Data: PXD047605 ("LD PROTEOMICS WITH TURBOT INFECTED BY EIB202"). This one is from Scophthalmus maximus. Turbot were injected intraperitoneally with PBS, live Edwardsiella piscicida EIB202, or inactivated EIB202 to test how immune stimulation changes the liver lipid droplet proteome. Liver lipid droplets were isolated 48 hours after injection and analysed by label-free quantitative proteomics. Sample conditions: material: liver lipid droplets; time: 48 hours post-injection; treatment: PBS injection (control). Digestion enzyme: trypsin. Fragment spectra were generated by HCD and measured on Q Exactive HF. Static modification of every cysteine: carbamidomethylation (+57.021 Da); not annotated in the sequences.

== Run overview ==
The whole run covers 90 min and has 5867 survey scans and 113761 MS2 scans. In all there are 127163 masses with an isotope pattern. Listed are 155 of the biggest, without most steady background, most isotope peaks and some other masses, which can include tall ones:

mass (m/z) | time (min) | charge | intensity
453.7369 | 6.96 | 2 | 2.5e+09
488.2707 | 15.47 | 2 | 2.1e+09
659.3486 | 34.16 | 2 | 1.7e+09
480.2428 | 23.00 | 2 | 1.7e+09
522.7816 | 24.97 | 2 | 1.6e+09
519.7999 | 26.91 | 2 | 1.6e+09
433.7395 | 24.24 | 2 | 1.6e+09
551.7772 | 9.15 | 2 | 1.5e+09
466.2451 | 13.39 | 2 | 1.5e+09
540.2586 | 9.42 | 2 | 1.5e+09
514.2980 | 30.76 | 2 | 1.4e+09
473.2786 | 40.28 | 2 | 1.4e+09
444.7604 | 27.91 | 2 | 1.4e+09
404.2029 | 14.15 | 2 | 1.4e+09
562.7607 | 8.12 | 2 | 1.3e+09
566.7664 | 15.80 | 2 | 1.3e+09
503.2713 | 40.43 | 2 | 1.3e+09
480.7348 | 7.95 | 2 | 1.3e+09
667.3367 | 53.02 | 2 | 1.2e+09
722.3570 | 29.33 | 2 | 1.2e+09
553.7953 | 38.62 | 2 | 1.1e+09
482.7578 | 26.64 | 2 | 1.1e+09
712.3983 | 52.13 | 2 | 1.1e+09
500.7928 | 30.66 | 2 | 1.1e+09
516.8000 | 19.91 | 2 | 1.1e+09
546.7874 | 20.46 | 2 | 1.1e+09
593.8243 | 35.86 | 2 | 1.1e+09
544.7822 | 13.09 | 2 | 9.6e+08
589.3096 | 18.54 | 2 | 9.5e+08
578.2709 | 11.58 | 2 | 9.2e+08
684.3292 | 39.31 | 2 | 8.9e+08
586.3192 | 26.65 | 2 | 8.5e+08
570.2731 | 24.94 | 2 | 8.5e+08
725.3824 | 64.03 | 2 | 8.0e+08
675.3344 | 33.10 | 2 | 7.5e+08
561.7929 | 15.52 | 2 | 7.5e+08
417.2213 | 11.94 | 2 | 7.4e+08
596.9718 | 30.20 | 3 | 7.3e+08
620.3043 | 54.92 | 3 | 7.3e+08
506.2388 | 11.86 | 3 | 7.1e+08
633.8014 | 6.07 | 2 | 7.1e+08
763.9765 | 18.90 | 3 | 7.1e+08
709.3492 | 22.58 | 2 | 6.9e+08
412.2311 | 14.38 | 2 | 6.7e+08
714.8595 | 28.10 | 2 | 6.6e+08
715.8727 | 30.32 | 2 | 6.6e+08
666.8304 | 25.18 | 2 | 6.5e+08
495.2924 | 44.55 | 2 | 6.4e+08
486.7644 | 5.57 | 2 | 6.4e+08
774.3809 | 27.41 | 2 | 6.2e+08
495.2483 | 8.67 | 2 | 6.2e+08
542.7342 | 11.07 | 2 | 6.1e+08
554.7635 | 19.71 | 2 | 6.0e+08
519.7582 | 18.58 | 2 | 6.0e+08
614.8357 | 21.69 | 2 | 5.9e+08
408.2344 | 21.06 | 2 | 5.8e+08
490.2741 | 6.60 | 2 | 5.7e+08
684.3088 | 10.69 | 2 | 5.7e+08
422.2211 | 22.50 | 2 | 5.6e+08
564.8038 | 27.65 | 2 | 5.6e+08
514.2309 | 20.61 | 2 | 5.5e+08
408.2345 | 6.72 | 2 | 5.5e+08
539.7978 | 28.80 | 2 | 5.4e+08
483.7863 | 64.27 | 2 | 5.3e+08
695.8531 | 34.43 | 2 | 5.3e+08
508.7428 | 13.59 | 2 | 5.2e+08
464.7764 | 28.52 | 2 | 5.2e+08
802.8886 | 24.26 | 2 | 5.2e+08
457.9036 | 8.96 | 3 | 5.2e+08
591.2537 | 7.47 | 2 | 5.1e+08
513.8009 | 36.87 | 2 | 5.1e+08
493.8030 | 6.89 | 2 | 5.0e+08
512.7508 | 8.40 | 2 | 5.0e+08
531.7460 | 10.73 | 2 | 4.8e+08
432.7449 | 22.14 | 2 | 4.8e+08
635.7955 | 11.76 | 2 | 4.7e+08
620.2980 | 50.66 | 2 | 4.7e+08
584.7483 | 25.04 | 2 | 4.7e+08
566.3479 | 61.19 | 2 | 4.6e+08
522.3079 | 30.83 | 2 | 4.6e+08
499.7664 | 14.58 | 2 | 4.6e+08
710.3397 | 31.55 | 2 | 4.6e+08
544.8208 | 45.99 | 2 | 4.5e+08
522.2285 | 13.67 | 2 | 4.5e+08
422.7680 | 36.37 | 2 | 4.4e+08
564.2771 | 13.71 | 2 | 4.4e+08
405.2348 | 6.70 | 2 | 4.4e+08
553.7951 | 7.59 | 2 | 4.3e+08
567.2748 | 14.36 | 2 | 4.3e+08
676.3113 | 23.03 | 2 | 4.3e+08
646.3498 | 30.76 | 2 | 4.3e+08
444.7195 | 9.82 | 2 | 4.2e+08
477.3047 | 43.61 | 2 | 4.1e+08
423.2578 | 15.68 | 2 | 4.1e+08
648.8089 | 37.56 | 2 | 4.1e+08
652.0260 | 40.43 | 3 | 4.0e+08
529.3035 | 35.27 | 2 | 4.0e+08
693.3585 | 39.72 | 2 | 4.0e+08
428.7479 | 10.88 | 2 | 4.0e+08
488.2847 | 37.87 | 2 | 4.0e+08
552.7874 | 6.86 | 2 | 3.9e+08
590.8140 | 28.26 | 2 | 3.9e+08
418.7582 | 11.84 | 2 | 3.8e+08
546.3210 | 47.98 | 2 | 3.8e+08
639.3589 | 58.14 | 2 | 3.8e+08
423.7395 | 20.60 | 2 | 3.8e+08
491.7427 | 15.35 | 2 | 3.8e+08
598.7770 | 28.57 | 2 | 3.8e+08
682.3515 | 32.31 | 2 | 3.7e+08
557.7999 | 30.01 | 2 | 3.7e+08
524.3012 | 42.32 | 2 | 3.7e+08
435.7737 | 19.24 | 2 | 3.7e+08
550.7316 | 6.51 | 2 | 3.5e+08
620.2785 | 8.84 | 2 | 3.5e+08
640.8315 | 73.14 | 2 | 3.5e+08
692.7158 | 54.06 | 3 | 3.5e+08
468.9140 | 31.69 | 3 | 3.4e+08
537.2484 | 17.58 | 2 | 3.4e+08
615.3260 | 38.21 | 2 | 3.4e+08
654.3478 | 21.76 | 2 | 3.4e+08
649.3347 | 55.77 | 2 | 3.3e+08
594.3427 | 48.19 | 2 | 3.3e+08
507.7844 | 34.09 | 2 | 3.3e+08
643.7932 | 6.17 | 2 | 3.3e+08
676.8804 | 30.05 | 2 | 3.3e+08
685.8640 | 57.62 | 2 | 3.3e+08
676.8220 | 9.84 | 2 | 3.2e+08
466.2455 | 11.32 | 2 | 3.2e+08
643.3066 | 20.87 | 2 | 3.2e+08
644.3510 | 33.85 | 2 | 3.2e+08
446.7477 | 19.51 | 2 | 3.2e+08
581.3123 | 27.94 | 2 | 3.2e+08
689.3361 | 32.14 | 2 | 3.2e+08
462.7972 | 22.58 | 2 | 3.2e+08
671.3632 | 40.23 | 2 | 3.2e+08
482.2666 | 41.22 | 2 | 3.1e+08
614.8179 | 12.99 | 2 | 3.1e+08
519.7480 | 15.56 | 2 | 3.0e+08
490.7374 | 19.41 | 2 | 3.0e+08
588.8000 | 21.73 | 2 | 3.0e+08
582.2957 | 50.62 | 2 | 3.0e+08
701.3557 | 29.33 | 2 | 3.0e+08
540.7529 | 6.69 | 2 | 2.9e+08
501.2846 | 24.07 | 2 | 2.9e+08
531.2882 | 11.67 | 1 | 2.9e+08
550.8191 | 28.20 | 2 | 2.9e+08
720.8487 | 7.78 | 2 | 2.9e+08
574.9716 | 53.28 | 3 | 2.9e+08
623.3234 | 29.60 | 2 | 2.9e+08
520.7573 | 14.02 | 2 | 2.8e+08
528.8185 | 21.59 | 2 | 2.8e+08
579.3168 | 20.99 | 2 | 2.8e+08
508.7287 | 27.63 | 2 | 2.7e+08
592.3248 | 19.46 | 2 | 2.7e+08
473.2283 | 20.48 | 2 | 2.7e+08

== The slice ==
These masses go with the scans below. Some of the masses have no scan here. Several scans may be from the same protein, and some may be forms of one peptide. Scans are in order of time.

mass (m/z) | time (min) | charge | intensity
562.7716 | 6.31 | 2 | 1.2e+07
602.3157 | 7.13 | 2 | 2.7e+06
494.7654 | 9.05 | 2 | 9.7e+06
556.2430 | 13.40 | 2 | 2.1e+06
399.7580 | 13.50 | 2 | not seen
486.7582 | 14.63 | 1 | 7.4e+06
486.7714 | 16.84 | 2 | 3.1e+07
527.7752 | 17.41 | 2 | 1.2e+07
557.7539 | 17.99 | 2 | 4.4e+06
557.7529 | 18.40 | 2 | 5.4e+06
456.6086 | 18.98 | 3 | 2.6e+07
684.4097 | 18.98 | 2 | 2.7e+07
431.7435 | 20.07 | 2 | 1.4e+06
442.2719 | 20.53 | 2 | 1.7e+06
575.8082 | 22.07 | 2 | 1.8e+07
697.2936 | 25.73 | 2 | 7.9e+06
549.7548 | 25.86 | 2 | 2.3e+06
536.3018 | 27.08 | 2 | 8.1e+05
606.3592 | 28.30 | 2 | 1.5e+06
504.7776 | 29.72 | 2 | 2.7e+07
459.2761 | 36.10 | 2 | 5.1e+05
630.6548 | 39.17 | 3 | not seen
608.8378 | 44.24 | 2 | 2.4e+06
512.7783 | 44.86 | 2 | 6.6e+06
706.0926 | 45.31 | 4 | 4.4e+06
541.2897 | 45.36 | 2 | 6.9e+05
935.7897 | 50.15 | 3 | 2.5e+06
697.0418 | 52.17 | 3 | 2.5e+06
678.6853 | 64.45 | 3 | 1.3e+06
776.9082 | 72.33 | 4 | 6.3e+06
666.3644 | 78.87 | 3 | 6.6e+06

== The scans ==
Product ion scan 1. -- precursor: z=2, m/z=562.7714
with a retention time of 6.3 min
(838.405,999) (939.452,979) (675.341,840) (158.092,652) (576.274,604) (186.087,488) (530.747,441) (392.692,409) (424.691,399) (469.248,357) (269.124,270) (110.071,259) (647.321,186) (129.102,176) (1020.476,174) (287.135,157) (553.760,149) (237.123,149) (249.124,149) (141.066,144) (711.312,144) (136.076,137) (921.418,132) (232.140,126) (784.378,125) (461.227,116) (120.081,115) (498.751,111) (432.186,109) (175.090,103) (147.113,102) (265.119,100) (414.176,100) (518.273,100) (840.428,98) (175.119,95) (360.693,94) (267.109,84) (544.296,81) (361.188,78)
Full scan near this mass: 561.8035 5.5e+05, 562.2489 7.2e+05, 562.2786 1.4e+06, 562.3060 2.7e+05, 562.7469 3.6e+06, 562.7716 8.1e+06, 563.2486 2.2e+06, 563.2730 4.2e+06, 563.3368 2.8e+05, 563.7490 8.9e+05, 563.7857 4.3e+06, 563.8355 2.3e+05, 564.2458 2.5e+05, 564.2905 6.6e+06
Annotation: {"136.08": "imm. Y", "158.09": "a2", "175.12": "y1", "186.09": "b2", "232.14": "y2", "237.12": "int. TY-CO", "265.12": "int. TY", "269.12": "b3-H2O", "287.14": "b3", "432.19": "b4-H2O", "461.23": "y8-H2O++", "553.76": "parent-H2O++", "576.27": "y5", "675.34": "y6", "838.41": "y7", "939.45": "y8"}
Shortlist:
  NATYVNTEGR (0.99)

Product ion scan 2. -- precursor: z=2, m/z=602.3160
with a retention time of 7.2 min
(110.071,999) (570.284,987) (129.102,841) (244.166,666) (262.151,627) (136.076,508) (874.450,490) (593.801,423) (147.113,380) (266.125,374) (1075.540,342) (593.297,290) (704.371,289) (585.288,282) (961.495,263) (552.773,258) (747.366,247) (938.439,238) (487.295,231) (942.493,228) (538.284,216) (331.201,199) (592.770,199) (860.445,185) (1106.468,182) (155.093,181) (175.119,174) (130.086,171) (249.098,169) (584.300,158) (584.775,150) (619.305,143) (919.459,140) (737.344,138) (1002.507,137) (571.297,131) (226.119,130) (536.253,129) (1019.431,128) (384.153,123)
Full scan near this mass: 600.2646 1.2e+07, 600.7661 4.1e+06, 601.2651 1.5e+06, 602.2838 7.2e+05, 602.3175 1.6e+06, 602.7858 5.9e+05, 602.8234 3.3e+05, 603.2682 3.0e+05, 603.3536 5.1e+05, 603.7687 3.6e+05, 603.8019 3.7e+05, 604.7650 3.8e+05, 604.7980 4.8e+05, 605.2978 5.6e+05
Annotation: {"175.12": "y1", "226.12": "b2-NH3", "262.15": "y2", "619.31": "y5", "747.37": "y6", "860.45": "y7", "942.49": "b8", "961.50": "y8", "1075.54": "y9"}
Shortlist:
  KNTIQEIDSR (0.90)

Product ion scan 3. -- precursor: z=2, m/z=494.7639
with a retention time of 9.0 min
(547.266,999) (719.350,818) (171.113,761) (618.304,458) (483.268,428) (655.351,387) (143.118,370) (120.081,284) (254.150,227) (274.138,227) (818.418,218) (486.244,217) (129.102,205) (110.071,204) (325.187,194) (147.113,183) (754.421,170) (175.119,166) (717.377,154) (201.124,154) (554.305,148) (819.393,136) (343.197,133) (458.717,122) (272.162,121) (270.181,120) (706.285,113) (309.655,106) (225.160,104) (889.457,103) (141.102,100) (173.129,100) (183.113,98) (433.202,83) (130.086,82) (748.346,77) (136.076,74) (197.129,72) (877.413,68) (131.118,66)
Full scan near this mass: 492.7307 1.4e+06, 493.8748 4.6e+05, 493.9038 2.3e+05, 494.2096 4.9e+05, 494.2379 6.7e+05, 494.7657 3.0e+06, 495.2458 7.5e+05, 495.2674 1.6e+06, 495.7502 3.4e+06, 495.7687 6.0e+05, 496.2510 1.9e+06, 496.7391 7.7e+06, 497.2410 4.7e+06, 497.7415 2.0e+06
Annotation: {"143.12": "a2", "171.11": "b2", "173.13": "int. VT-CO", "175.12": "y1", "183.11": "int. VT-H2O", "201.12": "int. VT", "254.15": "int. AVT-H2O", "270.18": "b3", "272.16": "int. AVT", "274.14": "y5++", "309.66": "y6++", "343.20": "int. AVTA", "483.27": "y5-CH4SO", "547.27": "y5", "554.31": "y6-CH4SO", "618.30": "y6", "655.35": "y7-CH4SO", "719.35": "y7", "754.42": "y8-CH4SO", "818.42": "y8", "889.46": "y9"}
Shortlist:
  VAVTAPGM(+15.99)AR (0.99)

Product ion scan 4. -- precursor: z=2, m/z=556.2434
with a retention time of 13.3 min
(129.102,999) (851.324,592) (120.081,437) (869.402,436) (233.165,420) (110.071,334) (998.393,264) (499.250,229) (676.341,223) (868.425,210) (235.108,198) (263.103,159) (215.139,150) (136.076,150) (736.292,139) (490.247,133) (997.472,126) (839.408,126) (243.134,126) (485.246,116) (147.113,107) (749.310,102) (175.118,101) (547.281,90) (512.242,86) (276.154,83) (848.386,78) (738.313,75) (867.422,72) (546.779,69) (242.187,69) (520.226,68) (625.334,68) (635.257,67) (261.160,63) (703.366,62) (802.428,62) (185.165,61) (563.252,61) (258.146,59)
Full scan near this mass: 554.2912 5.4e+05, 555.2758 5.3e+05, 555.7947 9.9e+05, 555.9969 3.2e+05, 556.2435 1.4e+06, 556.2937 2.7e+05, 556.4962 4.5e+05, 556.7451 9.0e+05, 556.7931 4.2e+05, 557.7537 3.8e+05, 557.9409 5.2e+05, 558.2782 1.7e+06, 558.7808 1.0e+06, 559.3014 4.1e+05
Annotation: {"120.08": "imm. F", "129.10": "y1-H2O", "147.11": "y1", "233.17": "a2", "258.15": "y2-H2O", "261.16": "b2", "276.15": "y2", "520.23": "y4", "635.26": "y5", "736.29": "y6", "851.32": "y7", "998.39": "y8"}
Shortlist:
  LFDTDEDEK (0.99)

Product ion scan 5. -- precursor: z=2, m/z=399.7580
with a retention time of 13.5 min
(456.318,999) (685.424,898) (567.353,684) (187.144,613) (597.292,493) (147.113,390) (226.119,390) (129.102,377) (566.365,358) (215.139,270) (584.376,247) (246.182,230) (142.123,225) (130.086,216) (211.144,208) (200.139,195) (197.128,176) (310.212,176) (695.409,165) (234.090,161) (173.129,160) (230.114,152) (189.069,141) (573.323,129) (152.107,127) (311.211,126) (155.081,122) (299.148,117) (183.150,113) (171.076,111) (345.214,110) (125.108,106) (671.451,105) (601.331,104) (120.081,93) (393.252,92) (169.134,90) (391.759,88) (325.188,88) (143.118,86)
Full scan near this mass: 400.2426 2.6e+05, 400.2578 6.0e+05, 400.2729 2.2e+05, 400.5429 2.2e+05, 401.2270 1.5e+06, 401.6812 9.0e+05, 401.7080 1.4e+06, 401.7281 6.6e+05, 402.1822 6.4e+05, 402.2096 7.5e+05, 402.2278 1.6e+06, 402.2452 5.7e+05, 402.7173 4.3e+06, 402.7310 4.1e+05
Annotation: {"129.10": "y1-H2O", "130.09": "y1-NH3", "147.11": "y1", "183.15": "int. PL-CO", "187.14": "a2", "197.13": "b2-H2O", "211.14": "int. PL", "215.14": "b2", "226.12": "int. QP", "230.11": "int. TQ", "246.18": "y2", "310.21": "int. PLV", "325.19": "b3-H2O", "456.32": "y4", "567.35": "y5-NH3", "584.38": "y5", "685.42": "y6"}
Shortlist:
  LTQPLVK (0.99)

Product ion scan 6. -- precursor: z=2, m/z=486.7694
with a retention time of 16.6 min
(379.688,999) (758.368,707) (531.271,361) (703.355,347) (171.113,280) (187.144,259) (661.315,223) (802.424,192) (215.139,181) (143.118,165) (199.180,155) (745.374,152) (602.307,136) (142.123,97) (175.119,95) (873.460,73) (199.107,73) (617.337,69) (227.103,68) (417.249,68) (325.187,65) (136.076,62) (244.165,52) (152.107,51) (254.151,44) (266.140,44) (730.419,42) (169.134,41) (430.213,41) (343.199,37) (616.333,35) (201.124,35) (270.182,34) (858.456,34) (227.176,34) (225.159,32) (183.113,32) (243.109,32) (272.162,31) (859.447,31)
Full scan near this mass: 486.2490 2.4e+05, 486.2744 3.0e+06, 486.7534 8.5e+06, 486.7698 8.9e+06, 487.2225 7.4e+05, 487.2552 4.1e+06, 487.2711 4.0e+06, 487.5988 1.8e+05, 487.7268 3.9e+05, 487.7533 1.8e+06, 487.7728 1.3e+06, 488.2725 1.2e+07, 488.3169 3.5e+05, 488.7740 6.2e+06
Compared with scan 3, the neutral mass is about 15.99 Da lighter. The peaks in common include that scan's b2, b3 and y1. Shifted by that mass, divided by the ion's charge: scan 3's y5 to 531.27, y5++ to 266.14, y6 to 602.31, y7 to 703.36, y8 to 802.42.
Annotation: {"143.12": "a2", "171.11": "b2", "175.12": "y1", "254.15": "int. AVT-H2O", "266.14": "y5++", "270.18": "b3", "272.16": "int. AVT", "343.20": "int. AVTA", "531.27": "y5", "602.31": "y6", "703.36": "y7", "802.42": "y8", "873.46": "y9"}
Shortlist:
  VAVTAPGMAR (0.99)

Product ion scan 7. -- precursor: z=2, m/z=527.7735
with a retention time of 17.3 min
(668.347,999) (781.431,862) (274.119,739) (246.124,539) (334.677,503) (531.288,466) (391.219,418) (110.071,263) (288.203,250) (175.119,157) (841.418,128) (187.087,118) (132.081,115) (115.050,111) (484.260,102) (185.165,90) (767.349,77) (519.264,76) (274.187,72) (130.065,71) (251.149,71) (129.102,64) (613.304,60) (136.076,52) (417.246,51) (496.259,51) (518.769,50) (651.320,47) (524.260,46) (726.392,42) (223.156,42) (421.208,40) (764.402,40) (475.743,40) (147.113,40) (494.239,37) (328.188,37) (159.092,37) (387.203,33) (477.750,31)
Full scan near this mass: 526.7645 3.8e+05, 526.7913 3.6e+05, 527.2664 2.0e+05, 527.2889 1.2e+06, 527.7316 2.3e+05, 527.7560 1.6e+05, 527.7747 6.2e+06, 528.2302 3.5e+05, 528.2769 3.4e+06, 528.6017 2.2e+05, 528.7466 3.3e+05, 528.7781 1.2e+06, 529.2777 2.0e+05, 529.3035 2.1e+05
Annotation: {"110.07": "imm. H", "159.09": "imm. W", "175.12": "y1", "223.16": "int. LH-CO", "246.12": "a2", "251.15": "int. LH", "274.12": "b2", "288.20": "y2", "334.68": "y5++", "387.20": "b3", "391.22": "y6++", "417.25": "y3", "475.74": "y7-NH3++", "484.26": "y7++", "494.24": "int. LHNE", "518.77": "parent-H2O++", "519.26": "parent-NH3++", "524.26": "b4", "531.29": "y4", "651.32": "y5-NH3", "668.35": "y5", "764.40": "y6-NH3", "767.35": "b6", "781.43": "y6"}
Shortlist:
  SWLHNELR (0.99)
Likely co-fragmented peptide: VLDLSHDVR (2+, m/z 527.29): y2 274.19, b3 328.19, y5 613.30, y6 726.39, y7 841.42

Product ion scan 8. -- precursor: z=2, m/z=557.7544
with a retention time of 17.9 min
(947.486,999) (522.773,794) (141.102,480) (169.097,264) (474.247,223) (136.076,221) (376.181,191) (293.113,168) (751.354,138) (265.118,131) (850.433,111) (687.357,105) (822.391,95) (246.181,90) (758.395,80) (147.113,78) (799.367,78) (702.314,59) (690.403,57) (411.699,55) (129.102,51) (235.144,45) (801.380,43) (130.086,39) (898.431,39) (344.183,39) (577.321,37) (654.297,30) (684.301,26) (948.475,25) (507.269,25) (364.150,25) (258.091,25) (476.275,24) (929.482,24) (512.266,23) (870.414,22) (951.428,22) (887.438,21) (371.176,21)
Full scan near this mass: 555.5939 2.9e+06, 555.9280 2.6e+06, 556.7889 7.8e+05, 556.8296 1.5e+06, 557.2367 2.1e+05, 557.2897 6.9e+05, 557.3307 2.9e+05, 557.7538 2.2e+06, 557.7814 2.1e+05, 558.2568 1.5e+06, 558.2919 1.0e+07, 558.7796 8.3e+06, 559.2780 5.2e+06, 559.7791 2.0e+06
Annotation: {"136.08": "imm. Y", "265.12": "a2", "293.11": "b2", "344.18": "y6-CH4SO++", "364.15": "b3", "376.18": "y6++", "411.70": "y7++", "507.27": "y4", "654.30": "y5", "687.36": "y6-CH4SO", "751.35": "y6", "758.40": "y7-CH4SO", "822.39": "y7", "887.44": "y8-CH4SO", "951.43": "y8"}
Shortlist:
  YEAPM(+15.99)FNAR (0.99)

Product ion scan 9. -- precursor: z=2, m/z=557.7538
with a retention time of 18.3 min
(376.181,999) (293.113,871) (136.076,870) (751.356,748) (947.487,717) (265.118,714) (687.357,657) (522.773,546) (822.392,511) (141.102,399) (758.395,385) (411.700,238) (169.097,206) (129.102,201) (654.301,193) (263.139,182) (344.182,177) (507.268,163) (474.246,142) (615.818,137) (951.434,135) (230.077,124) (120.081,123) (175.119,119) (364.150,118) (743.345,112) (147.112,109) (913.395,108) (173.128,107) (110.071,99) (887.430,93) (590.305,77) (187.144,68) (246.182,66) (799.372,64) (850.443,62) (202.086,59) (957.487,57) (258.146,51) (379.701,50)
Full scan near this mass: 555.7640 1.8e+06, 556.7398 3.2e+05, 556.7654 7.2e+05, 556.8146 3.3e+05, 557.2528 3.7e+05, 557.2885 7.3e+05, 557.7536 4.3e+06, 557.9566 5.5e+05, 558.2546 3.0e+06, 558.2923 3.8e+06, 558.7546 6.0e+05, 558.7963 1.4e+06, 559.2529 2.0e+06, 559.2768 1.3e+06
Same precursor as scan 8 and at about the same time. The peaks in common include that scan's b3, y4, y5, y6, y6++, y7, y7++ and y8.
Annotation: {"120.08": "imm. F", "136.08": "imm. Y", "141.10": "int. AP-CO", "169.10": "int. AP", "175.12": "y1", "265.12": "a2", "293.11": "b2", "344.18": "y6-CH4SO++", "364.15": "b3", "376.18": "y6++", "379.70": "y7-CH4SO++", "411.70": "y7++", "507.27": "y4", "590.31": "y5-CH4SO", "654.30": "y5", "687.36": "y6-CH4SO", "751.36": "y6", "758.40": "y7-CH4SO", "822.39": "y7", "951.43": "y8"}
Shortlist:
  YEAPM(+15.99)FNAR (0.99)

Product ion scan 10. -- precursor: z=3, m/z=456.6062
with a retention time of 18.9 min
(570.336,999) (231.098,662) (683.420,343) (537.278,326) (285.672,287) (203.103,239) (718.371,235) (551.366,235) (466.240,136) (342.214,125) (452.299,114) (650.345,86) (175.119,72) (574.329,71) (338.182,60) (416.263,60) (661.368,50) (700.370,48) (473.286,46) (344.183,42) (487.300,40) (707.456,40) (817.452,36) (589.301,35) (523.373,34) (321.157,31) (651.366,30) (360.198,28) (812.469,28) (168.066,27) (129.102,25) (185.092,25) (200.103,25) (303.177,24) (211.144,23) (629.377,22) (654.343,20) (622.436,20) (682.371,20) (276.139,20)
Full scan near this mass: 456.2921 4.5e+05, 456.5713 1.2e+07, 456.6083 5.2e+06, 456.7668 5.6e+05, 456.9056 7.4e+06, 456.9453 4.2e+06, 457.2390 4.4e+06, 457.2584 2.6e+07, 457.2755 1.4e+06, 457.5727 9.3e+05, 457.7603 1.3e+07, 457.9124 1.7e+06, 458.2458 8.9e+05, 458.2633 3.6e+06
Annotation: {"175.12": "y1", "303.18": "y2", "416.26": "y3", "452.30": "b4", "487.30": "y4", "523.37": "a5", "551.37": "b5", "574.33": "y5", "661.37": "y6", "700.37": "y7-H2O", "707.46": "b7", "718.37": "y7", "817.45": "y8"}
Shortlist:
  RPVVVVGSSALQR (0.90)
Likely co-fragmented peptide: TELPINAR (2+, m/z 457.26): b2 231.10, b3 344.18, y3 360.20, y4 473.29, y5 570.34, y6 683.42

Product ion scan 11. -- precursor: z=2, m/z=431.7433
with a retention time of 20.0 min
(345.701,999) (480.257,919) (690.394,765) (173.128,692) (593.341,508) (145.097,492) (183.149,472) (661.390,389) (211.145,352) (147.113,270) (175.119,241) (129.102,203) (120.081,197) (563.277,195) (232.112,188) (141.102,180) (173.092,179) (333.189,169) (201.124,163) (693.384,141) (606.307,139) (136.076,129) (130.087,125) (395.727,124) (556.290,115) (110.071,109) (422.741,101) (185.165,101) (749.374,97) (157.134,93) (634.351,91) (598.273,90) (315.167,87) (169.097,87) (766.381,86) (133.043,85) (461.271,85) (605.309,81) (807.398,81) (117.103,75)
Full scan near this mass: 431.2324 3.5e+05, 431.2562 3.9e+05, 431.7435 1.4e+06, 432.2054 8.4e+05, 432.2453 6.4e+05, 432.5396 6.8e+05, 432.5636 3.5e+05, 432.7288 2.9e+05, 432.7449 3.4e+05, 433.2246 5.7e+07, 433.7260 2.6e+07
Annotation: {"120.08": "imm. F", "141.10": "int. AP-CO", "145.10": "a2", "169.10": "int. AP", "173.09": "b2", "175.12": "y1", "183.15": "int. PL-CO", "211.15": "int. PL", "333.19": "y3", "345.70": "y6++", "422.74": "parent-H2O++", "480.26": "y4", "593.34": "y5", "690.39": "y6"}
Shortlist:
  TAPLFASR (0.90)

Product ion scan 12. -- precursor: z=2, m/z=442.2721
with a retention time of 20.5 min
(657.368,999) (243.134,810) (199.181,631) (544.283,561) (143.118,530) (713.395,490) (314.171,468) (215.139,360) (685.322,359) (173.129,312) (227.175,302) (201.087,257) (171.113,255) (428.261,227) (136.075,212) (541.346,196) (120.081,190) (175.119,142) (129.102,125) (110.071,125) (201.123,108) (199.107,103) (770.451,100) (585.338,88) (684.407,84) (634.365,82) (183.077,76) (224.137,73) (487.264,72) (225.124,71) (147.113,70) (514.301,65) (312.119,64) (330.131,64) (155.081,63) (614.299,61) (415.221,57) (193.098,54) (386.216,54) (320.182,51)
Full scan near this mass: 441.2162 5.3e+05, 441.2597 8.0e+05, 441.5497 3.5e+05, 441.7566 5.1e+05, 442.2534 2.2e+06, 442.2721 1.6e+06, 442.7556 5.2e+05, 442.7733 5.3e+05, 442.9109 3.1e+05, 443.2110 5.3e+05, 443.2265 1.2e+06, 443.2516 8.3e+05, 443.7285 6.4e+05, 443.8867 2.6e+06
Annotation: {"175.12": "y1", "199.18": "a2", "227.18": "b2", "320.18": "y6-H2O++", "386.22": "y3", "487.26": "y4", "544.28": "y5", "657.37": "y6", "770.45": "y7"}
Shortlist:
  LLIGTNPR (0.99)

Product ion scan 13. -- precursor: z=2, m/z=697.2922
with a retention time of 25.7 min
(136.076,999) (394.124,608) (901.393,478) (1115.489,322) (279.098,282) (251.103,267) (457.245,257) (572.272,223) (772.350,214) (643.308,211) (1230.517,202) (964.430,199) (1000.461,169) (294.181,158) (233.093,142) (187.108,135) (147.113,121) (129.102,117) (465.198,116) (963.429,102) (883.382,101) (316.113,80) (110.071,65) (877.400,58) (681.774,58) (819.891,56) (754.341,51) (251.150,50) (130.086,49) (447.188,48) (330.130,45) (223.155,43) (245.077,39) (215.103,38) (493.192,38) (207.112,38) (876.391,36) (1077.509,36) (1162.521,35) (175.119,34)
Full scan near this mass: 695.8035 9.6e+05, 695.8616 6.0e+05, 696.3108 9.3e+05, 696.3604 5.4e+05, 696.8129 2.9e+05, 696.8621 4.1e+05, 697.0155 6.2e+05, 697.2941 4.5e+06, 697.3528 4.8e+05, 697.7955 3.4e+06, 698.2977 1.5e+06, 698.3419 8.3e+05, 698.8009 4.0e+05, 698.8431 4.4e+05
Annotation: {"129.10": "y1-H2O", "130.09": "y1-NH3", "136.08": "imm. Y", "147.11": "y1", "187.11": "int. DV-CO", "215.10": "int. DV", "251.10": "a2", "279.10": "b2", "294.18": "y2", "316.11": "int. EAN(+0.98)", "330.13": "int. DDV", "394.12": "b3", "457.25": "y3", "465.20": "a4", "493.19": "b4", "572.27": "y4", "643.31": "y5", "754.34": "y6-H2O", "772.35": "y6", "883.38": "y7-H2O", "901.39": "y7", "1000.46": "y8", "1115.49": "y9", "1230.52": "y10"}
Shortlist:
  YDDVEEAN(+0.98)YFK (0.99)

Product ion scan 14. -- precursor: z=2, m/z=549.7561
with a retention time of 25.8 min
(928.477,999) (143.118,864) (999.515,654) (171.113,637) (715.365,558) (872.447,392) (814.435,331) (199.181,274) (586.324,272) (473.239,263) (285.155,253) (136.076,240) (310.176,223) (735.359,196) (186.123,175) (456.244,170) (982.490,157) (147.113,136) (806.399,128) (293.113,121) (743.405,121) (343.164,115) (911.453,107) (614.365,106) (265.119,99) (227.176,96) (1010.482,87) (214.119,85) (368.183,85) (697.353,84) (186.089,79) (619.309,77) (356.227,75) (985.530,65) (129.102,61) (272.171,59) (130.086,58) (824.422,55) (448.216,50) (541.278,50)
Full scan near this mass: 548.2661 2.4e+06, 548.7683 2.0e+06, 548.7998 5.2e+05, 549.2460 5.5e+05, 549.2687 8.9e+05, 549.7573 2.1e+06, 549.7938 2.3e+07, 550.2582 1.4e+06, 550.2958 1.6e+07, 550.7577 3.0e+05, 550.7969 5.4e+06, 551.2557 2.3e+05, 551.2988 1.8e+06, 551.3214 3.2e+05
Against scan 9, this peptide measures about 16.00 Da lighter. Recurring here: scan 9's b2. Shifted by that mass, divided by the ion's charge: scan 9's y6 to 735.36, y6++ to 368.18, y7 to 806.40.
Annotation: {"136.08": "imm. Y", "265.12": "a2", "293.11": "b2", "368.18": "y6++", "735.36": "y6", "806.40": "y7"}
Shortlist:
  YEAPMFNAR (0.90)
Likely co-fragmented peptide: VANVELYYK (2+, m/z 549.79): y1 147.11, b2 171.11, b3 285.16, y2 310.18, y3 473.24, y4 586.32, y5 715.37, y6 814.44, y7 928.48, y8 999.52

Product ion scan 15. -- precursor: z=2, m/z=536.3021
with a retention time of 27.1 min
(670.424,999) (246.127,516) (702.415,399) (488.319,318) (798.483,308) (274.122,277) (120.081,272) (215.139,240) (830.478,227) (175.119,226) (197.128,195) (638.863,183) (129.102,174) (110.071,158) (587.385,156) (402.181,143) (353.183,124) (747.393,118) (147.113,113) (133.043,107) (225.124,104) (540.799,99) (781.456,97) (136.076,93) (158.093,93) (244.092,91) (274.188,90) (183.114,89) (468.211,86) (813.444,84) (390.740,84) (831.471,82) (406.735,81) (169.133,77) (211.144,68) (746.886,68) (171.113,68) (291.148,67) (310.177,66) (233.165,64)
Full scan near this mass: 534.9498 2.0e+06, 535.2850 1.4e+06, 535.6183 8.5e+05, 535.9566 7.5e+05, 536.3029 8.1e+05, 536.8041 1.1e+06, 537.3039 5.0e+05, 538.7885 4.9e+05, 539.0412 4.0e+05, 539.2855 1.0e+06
Annotation: {"133.04": "a1", "158.09": "y1-NH3", "169.13": "int. PV-CO", "175.12": "y1", "197.13": "int. PV", "246.13": "a2", "274.12": "b2", "390.74": "y7-H2O++", "402.18": "b3", "670.42": "y6", "781.46": "y7-NH3", "798.48": "y7"}
Shortlist:
  CLQPVLVSR (0.90)

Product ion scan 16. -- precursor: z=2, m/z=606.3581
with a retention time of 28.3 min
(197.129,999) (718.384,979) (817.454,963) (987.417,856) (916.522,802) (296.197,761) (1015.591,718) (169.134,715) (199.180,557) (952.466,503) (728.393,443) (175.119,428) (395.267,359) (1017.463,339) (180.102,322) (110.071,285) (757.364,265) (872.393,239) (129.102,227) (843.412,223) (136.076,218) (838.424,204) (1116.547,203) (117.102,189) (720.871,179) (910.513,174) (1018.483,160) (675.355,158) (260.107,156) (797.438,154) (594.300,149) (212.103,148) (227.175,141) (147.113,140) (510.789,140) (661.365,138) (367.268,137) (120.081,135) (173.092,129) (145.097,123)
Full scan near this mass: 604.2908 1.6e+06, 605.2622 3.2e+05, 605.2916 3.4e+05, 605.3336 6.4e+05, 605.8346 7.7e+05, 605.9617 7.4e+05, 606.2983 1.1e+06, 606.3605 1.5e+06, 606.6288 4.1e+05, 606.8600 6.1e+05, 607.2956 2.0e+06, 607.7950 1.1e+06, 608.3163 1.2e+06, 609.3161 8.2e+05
Against scan 10, this peptide measures about 156.10 Da lighter. The peaks in common include scan 10's y1, y6, y7 and y8. Moved by the same mass: that scan's b4 to 296.20 (b3 here), b5 to 395.27 (b4 here).
Annotation: {"169.13": "a2", "175.12": "y1", "197.13": "b2", "296.20": "b3", "367.27": "a4", "395.27": "b4", "661.37": "y6", "718.38": "y7", "817.45": "y8", "916.52": "y9", "1015.59": "y10"}
Shortlist:
  PVVVVGSSALQR (0.99)

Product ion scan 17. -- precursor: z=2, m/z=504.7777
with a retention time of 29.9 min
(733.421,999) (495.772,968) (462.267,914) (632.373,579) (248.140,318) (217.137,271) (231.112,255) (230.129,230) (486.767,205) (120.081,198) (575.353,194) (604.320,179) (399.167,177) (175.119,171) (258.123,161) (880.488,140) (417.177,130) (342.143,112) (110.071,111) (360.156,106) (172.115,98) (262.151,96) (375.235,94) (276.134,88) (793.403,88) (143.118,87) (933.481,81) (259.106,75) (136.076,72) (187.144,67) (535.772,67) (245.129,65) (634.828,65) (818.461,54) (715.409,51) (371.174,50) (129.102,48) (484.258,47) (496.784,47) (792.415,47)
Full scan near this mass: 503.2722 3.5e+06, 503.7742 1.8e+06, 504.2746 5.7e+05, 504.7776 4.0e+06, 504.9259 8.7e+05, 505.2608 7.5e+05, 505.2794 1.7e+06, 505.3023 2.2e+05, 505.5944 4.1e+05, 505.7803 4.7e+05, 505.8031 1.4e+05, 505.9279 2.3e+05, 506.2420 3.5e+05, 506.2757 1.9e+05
Annotation: {"175.12": "y1", "248.14": "a2", "262.15": "y2", "360.16": "b3-NH3", "495.77": "parent-H2O++", "632.37": "y5", "715.41": "y6-H2O", "733.42": "y6"}
Shortlist:
  KM(+15.99)TELKSR (0.65)

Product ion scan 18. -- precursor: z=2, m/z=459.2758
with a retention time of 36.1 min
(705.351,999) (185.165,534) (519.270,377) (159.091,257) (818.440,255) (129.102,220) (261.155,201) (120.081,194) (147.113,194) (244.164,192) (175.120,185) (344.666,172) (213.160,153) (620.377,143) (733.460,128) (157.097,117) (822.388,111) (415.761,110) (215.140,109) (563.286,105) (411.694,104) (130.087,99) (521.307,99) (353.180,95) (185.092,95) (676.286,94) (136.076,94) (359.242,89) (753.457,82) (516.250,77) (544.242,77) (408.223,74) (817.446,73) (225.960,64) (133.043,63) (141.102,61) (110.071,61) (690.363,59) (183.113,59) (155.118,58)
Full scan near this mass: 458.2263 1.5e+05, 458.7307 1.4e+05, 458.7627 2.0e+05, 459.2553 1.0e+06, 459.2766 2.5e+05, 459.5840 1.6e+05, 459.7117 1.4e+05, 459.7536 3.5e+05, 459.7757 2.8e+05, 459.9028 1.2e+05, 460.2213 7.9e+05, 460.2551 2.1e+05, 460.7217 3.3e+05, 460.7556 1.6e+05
Annotation: {"120.08": "imm. F", "129.10": "y1-H2O", "130.09": "y1-NH3", "147.11": "y1", "157.10": "a2", "185.09": "b2", "261.16": "y2", "415.76": "y7++", "521.31": "y4", "620.38": "y5", "733.46": "y6"}
Shortlist:
  SPLVFINK (0.98)

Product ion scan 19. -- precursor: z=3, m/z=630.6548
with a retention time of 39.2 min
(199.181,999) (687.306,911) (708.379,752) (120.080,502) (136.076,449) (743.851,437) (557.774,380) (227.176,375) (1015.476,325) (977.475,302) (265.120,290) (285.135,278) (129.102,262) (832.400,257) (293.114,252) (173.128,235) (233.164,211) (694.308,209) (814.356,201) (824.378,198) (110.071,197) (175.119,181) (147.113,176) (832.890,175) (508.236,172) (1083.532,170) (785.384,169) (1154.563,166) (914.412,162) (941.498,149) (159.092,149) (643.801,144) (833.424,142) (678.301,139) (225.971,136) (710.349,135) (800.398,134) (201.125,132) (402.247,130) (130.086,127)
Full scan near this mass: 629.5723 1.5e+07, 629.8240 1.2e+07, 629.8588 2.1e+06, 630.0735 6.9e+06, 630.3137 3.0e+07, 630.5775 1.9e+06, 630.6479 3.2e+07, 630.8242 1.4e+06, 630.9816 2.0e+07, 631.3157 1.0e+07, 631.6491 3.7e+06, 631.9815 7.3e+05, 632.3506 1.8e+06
Annotation: no assignments
Shortlist: none found

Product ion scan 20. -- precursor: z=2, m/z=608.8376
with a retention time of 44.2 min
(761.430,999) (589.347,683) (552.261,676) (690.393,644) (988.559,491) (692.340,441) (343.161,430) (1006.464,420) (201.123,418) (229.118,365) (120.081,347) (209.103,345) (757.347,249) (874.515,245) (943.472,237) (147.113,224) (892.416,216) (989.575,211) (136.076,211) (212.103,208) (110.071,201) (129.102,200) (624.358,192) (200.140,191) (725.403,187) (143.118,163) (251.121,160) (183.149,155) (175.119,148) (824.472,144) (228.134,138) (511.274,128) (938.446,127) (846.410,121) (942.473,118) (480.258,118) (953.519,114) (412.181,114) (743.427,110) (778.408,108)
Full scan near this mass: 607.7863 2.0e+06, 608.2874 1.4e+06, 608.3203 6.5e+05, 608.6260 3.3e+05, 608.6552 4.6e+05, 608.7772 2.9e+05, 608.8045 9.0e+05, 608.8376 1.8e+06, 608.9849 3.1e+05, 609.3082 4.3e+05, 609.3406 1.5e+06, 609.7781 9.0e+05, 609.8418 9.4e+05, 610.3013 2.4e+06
Annotation: {"120.08": "imm. F", "175.12": "y1", "200.14": "int. NL-CO", "201.12": "a2", "228.13": "int. NL", "229.12": "b2", "343.16": "b3", "589.35": "y5", "690.39": "y6", "743.43": "y7-H2O", "761.43": "y7", "874.52": "y8", "988.56": "y9"}
Shortlist:
  VENLATPIFGR (0.99)
Likely co-fragmented peptide: DRQDLEIESIIQHAR (3+, m/z 608.32): y4 511.27, y5 624.36, b6 757.35, y7 824.47, y8 953.52

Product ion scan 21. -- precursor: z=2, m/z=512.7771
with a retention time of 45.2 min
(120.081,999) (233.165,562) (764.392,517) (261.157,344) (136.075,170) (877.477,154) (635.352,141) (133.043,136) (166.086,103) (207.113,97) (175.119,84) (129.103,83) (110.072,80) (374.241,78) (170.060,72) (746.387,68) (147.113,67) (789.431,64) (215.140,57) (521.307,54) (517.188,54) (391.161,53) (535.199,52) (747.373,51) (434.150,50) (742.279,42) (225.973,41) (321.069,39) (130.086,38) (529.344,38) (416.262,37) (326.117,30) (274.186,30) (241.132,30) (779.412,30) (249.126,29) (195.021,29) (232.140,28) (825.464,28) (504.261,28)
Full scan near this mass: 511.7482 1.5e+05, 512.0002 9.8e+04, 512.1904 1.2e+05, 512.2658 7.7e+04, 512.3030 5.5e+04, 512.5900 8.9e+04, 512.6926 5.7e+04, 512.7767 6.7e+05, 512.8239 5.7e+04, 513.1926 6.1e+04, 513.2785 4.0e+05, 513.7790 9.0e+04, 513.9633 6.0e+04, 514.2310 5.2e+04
Annotation: no assignments
Shortlist: unassigned

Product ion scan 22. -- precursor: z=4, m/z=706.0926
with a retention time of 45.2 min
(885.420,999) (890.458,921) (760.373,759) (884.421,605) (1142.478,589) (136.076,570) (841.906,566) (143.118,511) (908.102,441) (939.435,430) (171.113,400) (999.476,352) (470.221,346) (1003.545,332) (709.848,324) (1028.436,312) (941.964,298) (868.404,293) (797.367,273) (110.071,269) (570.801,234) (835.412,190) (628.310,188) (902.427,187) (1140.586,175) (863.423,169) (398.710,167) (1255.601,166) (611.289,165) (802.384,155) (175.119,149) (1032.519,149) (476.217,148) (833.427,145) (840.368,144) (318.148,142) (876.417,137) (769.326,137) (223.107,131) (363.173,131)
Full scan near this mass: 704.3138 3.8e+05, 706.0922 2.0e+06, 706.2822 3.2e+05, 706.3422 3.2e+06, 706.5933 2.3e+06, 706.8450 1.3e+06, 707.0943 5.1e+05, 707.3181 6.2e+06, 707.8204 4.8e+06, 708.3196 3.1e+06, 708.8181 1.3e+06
Annotation: {"110.07": "imm. H", "136.08": "imm. Y", "143.12": "a2", "171.11": "b2", "175.12": "y1", "318.15": "b3", "363.17": "b7++", "470.22": "b9++", "570.80": "y10++", "709.85": "y12++", "760.37": "y13++", "802.38": "y21+++", "835.41": "y22+++", "841.91": "y14++", "876.42": "y15-H2O++", "884.42": "y23+++", "885.42": "y15++", "890.46": "y8", "908.10": "y24+++", "939.44": "b9", "941.96": "y16++", "999.48": "y17++", "1003.55": "y9"}
Shortlist:
  VAM(+15.99)VGHNVDLSYTYDHLGEETSVLR (0.99)

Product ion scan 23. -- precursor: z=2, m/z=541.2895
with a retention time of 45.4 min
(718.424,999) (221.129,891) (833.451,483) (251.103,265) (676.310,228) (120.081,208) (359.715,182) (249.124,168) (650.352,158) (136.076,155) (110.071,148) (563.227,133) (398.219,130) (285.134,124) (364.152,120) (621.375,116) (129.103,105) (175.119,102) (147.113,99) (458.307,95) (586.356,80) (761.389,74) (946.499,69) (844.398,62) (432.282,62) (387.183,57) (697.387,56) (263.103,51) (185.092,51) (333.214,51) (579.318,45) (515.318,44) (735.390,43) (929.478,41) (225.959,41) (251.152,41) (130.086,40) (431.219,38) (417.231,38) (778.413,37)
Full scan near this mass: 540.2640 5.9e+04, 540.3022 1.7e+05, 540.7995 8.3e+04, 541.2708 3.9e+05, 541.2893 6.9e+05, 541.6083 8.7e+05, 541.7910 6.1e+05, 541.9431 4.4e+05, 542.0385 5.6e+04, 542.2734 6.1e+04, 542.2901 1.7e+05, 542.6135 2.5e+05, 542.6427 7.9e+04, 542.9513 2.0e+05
Annotation: {"120.08": "imm. F", "136.08": "imm. Y", "175.12": "y1", "221.13": "a2", "249.12": "b2", "263.10": "int. FD", "359.72": "y6++", "364.15": "b3", "417.23": "y7++", "458.31": "y4", "621.38": "y5", "718.42": "y6", "833.45": "y7"}
Shortlist:
  TFDPYAIVR (0.99)
Likely co-fragmented peptide: DYFHLPAQAM(+15.99)VSVK (3+, m/z 541.27): y1 147.11, y3 333.21, y4 432.28, b4 563.23, y5 579.32, y6 650.35, b5 676.31, y7 778.41, b7 844.40, y9 946.50

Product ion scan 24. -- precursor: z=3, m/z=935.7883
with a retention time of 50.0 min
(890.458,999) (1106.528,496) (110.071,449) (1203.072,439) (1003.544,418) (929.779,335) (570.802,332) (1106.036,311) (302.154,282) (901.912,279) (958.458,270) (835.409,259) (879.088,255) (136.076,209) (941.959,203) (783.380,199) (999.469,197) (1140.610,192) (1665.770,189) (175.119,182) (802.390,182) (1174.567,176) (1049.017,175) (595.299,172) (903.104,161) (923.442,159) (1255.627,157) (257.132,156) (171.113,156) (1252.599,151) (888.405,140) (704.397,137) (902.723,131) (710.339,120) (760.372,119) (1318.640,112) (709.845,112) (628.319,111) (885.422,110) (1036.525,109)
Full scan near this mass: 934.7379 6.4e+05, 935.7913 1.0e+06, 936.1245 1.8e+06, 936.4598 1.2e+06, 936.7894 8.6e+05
Compared with scan 22, the neutral mass is about 16.00 Da lighter. The peaks in common include that scan's y9, y10++, y12++, y13++, y15++, y16++, y17++ and y22+++. Shifted by that mass, divided by the ion's charge: that scan's b3 to 302.15, b9 to 923.44, y23+++ to 879.09.
Annotation: {"110.07": "imm. H", "136.08": "imm. Y", "171.11": "b2", "175.12": "y1", "302.15": "b3", "570.80": "y10++", "595.30": "b6", "628.32": "y11++", "704.40": "y6", "709.85": "y12++", "760.37": "y13++", "835.41": "y22+++", "879.09": "y23+++", "885.42": "y15++", "890.46": "y8", "901.91": "b16++", "923.44": "b9", "929.78": "parent-H2O+++", "941.96": "y16++", "958.46": "b17++", "999.47": "y17++", "1003.54": "y9", "1036.53": "b10", "1049.02": "y18++", "1106.04": "y19++", "1106.53": "b11-NH3", "1140.61": "y10", "1174.57": "y20++", "1203.07": "y21++", "1252.60": "y22++", "1255.63": "y11", "1665.77": "b15"}
Shortlist:
  VAMVGHNVDLSYTYDHLGEETSVLR (0.99)

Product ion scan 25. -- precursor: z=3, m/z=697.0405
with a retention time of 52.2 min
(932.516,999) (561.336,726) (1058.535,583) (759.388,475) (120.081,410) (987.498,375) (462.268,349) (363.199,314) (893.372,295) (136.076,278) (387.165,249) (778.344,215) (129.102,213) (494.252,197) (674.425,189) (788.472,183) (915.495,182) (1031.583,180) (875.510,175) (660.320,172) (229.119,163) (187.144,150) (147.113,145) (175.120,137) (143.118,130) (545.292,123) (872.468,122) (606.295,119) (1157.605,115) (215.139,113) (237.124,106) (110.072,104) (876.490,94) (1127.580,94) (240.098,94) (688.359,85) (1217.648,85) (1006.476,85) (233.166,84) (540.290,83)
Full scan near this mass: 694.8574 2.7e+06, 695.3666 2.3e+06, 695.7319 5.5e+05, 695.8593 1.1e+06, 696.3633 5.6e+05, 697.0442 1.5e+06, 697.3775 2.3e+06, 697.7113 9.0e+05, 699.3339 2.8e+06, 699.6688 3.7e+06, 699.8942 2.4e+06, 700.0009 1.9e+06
Annotation: {"175.12": "y1", "229.12": "int. LD", "363.20": "y3", "462.27": "y4", "494.25": "b9++", "545.29": "b5", "561.34": "y5", "660.32": "b6", "674.43": "y6", "759.39": "b7", "872.47": "b8", "915.50": "y9-NH3", "932.52": "y9", "987.50": "b9", "1031.58": "y10", "1058.54": "b10", "1157.61": "b11", "1217.65": "y12"}
Shortlist:
  KTESVDVLDAVGSNIVVSTR (0.99)

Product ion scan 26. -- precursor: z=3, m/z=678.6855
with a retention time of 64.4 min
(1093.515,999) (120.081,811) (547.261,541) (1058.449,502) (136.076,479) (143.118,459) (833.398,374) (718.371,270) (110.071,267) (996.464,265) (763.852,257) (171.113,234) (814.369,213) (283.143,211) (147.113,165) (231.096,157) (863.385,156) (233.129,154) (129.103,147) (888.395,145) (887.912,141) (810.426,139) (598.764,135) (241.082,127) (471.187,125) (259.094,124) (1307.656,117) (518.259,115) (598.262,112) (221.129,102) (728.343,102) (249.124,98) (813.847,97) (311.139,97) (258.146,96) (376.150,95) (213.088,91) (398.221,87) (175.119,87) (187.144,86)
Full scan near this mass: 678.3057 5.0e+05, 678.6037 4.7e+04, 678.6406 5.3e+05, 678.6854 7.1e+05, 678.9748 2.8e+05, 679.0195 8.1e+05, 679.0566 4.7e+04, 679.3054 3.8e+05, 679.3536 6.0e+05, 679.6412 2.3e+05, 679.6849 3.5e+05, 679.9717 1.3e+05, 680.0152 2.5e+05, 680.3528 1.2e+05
Annotation: {"136.08": "imm. Y", "143.12": "a2", "171.11": "b2", "175.12": "y1", "258.15": "b3", "376.15": "int. PYD", "518.26": "y4", "547.26": "y9++", "718.37": "y6", "810.43": "b9-H2O", "833.40": "y7", "996.46": "y8", "1093.52": "y9", "1307.66": "y11"}
Shortlist:
  AVSELAGVTLPYDSLDEVR (0.99)

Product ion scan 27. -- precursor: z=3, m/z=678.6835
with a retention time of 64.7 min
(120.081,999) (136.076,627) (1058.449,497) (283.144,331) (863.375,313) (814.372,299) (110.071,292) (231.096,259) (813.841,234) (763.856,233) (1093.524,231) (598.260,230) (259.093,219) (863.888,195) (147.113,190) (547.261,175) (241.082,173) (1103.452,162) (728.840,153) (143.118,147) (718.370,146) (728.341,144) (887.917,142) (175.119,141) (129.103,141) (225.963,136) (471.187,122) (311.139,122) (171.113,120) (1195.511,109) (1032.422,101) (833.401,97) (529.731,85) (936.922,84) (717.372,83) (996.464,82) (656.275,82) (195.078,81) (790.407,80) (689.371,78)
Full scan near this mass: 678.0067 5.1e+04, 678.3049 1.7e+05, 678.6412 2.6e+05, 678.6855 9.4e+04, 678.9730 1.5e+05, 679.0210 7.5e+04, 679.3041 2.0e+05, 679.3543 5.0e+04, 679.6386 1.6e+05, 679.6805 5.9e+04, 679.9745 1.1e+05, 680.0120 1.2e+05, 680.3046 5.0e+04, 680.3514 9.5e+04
Same precursor as scan 26 and at about the same time. Recurring here: that scan's b2, y1, y6, y7, y8, y9 and y9++.
Annotation: {"136.08": "imm. Y", "143.12": "a2", "171.11": "b2", "175.12": "y1", "547.26": "y9++", "718.37": "y6", "833.40": "y7", "996.46": "y8", "1093.52": "y9"}
Shortlist:
  AVSELAGVTLPYDSLDEVR (0.90)

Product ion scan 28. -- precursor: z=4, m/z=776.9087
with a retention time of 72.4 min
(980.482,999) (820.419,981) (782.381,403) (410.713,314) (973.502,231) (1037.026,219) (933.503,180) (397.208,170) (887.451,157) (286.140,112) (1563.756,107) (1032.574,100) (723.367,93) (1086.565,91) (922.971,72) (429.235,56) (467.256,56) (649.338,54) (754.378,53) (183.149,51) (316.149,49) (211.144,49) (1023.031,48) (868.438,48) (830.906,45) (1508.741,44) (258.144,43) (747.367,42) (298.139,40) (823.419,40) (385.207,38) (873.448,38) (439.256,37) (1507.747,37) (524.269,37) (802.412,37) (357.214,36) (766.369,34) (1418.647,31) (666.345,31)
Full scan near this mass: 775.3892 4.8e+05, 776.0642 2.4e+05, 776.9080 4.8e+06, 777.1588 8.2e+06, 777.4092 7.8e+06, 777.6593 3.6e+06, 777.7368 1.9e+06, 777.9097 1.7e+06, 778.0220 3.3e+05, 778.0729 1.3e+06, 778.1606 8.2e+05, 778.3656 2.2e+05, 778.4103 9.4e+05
Annotation: {"183.15": "int. PI-CO", "211.14": "int. PI", "258.14": "y2-H2O", "298.14": "b3-H2O", "316.15": "b3", "397.21": "int. PIAD", "410.71": "y8++", "429.24": "b4", "467.26": "y9++", "524.27": "y4", "666.35": "y6", "723.37": "y7", "782.38": "b15++", "802.41": "y8-H2O", "820.42": "y8", "830.91": "b16++", "887.45": "b17++", "922.97": "b18++", "933.50": "y9", "980.48": "b19++", "1032.57": "y10", "1037.03": "b20++", "1086.57": "b21++", "1563.76": "b15"}
Shortlist:
  DSLIIYQGHHGDVGAPIADIVLPGAAFTEK (0.90)

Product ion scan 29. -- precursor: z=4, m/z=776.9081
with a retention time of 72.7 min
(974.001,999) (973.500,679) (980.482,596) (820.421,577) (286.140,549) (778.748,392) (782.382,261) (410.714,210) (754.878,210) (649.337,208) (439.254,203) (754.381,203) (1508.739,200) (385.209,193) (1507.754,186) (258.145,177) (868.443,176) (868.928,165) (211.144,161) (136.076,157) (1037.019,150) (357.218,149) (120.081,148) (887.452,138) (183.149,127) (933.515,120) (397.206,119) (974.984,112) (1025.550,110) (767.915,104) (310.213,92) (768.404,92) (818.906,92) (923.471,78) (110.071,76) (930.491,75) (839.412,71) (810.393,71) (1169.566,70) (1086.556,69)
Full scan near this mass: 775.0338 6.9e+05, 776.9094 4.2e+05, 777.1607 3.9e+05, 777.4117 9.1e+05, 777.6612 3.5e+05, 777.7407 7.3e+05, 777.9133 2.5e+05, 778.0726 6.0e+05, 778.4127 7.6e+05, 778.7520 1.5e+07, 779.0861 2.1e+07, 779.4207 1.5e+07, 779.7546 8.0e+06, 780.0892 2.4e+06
Same precursor as scan 28 and at about the same time. Recurring here: that scan's b15++, b17++, b19++, b20++, b21++, y8, y8++ and y9.
Annotation: {"110.07": "imm. H", "120.08": "imm. F", "136.08": "imm. Y", "258.15": "y2-H2O", "310.21": "int. VLP", "397.21": "int. PIAD", "410.71": "y8++", "782.38": "b15++", "820.42": "y8", "887.45": "b17++", "930.49": "y27+++", "933.52": "y9", "980.48": "b19++", "1037.02": "b20++", "1086.56": "b21++"}
Shortlist:
  DSLIIYQGHHGDVGAPIADIVLPGAAFTEK (0.60)

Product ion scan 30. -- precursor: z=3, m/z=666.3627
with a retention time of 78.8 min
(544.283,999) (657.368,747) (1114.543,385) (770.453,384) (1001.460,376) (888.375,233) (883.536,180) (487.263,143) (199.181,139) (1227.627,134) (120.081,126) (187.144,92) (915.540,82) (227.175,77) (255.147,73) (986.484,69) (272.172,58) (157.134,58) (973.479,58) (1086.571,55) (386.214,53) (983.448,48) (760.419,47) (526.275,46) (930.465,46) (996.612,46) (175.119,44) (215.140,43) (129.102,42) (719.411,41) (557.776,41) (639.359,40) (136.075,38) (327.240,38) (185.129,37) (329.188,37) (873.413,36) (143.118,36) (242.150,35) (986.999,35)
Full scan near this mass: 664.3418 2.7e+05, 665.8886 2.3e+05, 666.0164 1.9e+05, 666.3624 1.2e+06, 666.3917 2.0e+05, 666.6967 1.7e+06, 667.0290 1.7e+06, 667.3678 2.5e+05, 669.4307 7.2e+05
Compared with scan 12, this peptide measures about 1113.54 Da heavier. The peaks in common include scan 12's y1, y3, y4, y5, y6 and y7.
Annotation: {"157.13": "a2", "175.12": "y1", "185.13": "b2", "199.18": "int. LL-CO", "227.18": "int. LL", "242.15": "b3", "255.15": "y2-NH3", "272.17": "y2", "329.19": "y6++", "386.21": "y3", "487.26": "y4", "526.28": "y5-H2O", "544.28": "y5", "639.36": "y6-H2O", "657.37": "y6", "770.45": "y7", "883.54": "y8", "888.38": "b8", "983.45": "b9-H2O", "996.61": "y9", "1001.46": "b9", "1114.54": "b10", "1227.63": "b11"}
Shortlist:
  IAGIEECDLLLLIGTNPR (0.99)

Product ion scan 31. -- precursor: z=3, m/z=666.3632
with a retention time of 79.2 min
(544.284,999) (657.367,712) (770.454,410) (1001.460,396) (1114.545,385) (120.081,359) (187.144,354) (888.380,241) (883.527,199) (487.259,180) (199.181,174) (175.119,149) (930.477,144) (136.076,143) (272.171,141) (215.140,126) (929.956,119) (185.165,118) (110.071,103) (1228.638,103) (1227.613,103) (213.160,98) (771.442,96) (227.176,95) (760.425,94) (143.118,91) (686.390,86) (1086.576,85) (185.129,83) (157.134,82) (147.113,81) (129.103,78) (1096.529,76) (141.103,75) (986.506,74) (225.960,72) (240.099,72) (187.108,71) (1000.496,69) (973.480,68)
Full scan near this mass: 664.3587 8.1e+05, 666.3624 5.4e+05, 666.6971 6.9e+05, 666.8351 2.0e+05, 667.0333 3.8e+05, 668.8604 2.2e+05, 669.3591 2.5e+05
The same precursor as scan 30 and at about the same time. Recurring here: that scan's b10, y1, y2, y4, y5, y6, y7 and y8.
Annotation: {"157.13": "a2", "175.12": "y1", "185.13": "b2", "199.18": "int. LL-CO", "227.18": "int. LL", "272.17": "y2", "487.26": "y4", "544.28": "y5", "657.37": "y6", "770.45": "y7", "883.53": "y8", "888.38": "b8", "1001.46": "b9", "1096.53": "b10-H2O", "1114.55": "b10"}
Shortlist:
  IAGIEECDLLLLIGTNPR (0.99)

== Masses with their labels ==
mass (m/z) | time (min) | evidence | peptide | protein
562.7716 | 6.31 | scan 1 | NATYVNTEGR | ndufs1
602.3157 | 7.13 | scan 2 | KNTIQEIDSR | Transporter (A0A2U9BD53)
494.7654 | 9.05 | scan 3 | VAVTAPGM(+15.99)AR | ndufs1
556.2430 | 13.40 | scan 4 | LFDTDEDEK | Transporter (A0A2U9BD53)
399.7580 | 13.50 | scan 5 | LTQPLVK | ndufs1
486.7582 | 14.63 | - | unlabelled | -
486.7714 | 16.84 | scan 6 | VAVTAPGMAR | ndufs1
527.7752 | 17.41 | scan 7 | SWLHNELR | ndufs1
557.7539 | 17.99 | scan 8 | YEAPM(+15.99)FNAR | ndufs1
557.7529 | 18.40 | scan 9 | YEAPM(+15.99)FNAR | ndufs1
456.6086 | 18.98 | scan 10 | RPVVVVGSSALQR | ndufs1
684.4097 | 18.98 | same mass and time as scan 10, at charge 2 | RPVVVVGSSALQR | ndufs1
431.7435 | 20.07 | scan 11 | TAPLFASR | Transporter (A0A2U9BD53)
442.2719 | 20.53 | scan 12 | LLIGTNPR | ndufs1
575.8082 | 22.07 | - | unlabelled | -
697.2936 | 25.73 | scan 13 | YDDVEEAN(+0.98)YFK | ndufs1
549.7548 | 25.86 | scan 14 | YEAPMFNAR | ndufs1
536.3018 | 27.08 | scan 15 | CLQPVLVSR | Transporter (A0A2U9BD53)
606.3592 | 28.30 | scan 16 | PVVVVGSSALQR | ndufs1
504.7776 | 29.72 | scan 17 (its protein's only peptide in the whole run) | KM(+15.99)TELKSR (uncertain) | CUB and Sushi multiple domains 2 (A0A8D3C9R9), if the peptide is right (rests on one peptide)
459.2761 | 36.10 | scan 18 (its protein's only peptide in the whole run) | SPLVFINK | Putative integrator complex subunit 1 (A0A2U9CRC9) (rests on one peptide)
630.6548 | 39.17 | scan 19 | unlabelled | -
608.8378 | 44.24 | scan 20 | VENLATPIFGR | Transporter (A0A2U9BD53)
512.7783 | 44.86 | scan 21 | unlabelled | -
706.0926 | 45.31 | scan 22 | VAM(+15.99)VGHNVDLSYTYDHLGEETSVLR | ndufs1
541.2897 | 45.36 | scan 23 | TFDPYAIVR | krr1
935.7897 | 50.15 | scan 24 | VAMVGHNVDLSYTYDHLGEETSVLR | ndufs1
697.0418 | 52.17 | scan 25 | KTESVDVLDAVGSNIVVSTR | ndufs1
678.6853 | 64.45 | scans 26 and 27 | AVSELAGVTLPYDSLDEVR | ndufs1
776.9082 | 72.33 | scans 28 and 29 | DSLIIYQGHHGDVGAPIADIVLPGAAFTEK | ndufs1
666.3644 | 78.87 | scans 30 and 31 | IAGIEECDLLLLIGTNPR | ndufs1

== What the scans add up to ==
- Scans 1, 3, 5, 6, 7, 8, 9, 10, 12, 13, 14, 16, 22, 24, 25, 26, 27, 28, 30 and 31: 14 peptides of NADH-ubiquinone oxidoreductase 75 kDa subunit, mitochondrial (ndufs1, A0A8D3AQ21). These scans cover residues 302-321, 357-363, 446-472, 476-508, 526-538, 618-657, 663-672, 680-698 and 711-721 of its 782 residues. Scan 29 may belong here too.
- Scans 2, 4, 11, 15 and 20: 5 peptides of Transporter (SMAX5B_013183, A0A2U9BD53). These scans cover residues 149-159, 163-171, 178-187, 280-287 and 421-429 of its 1169 residues.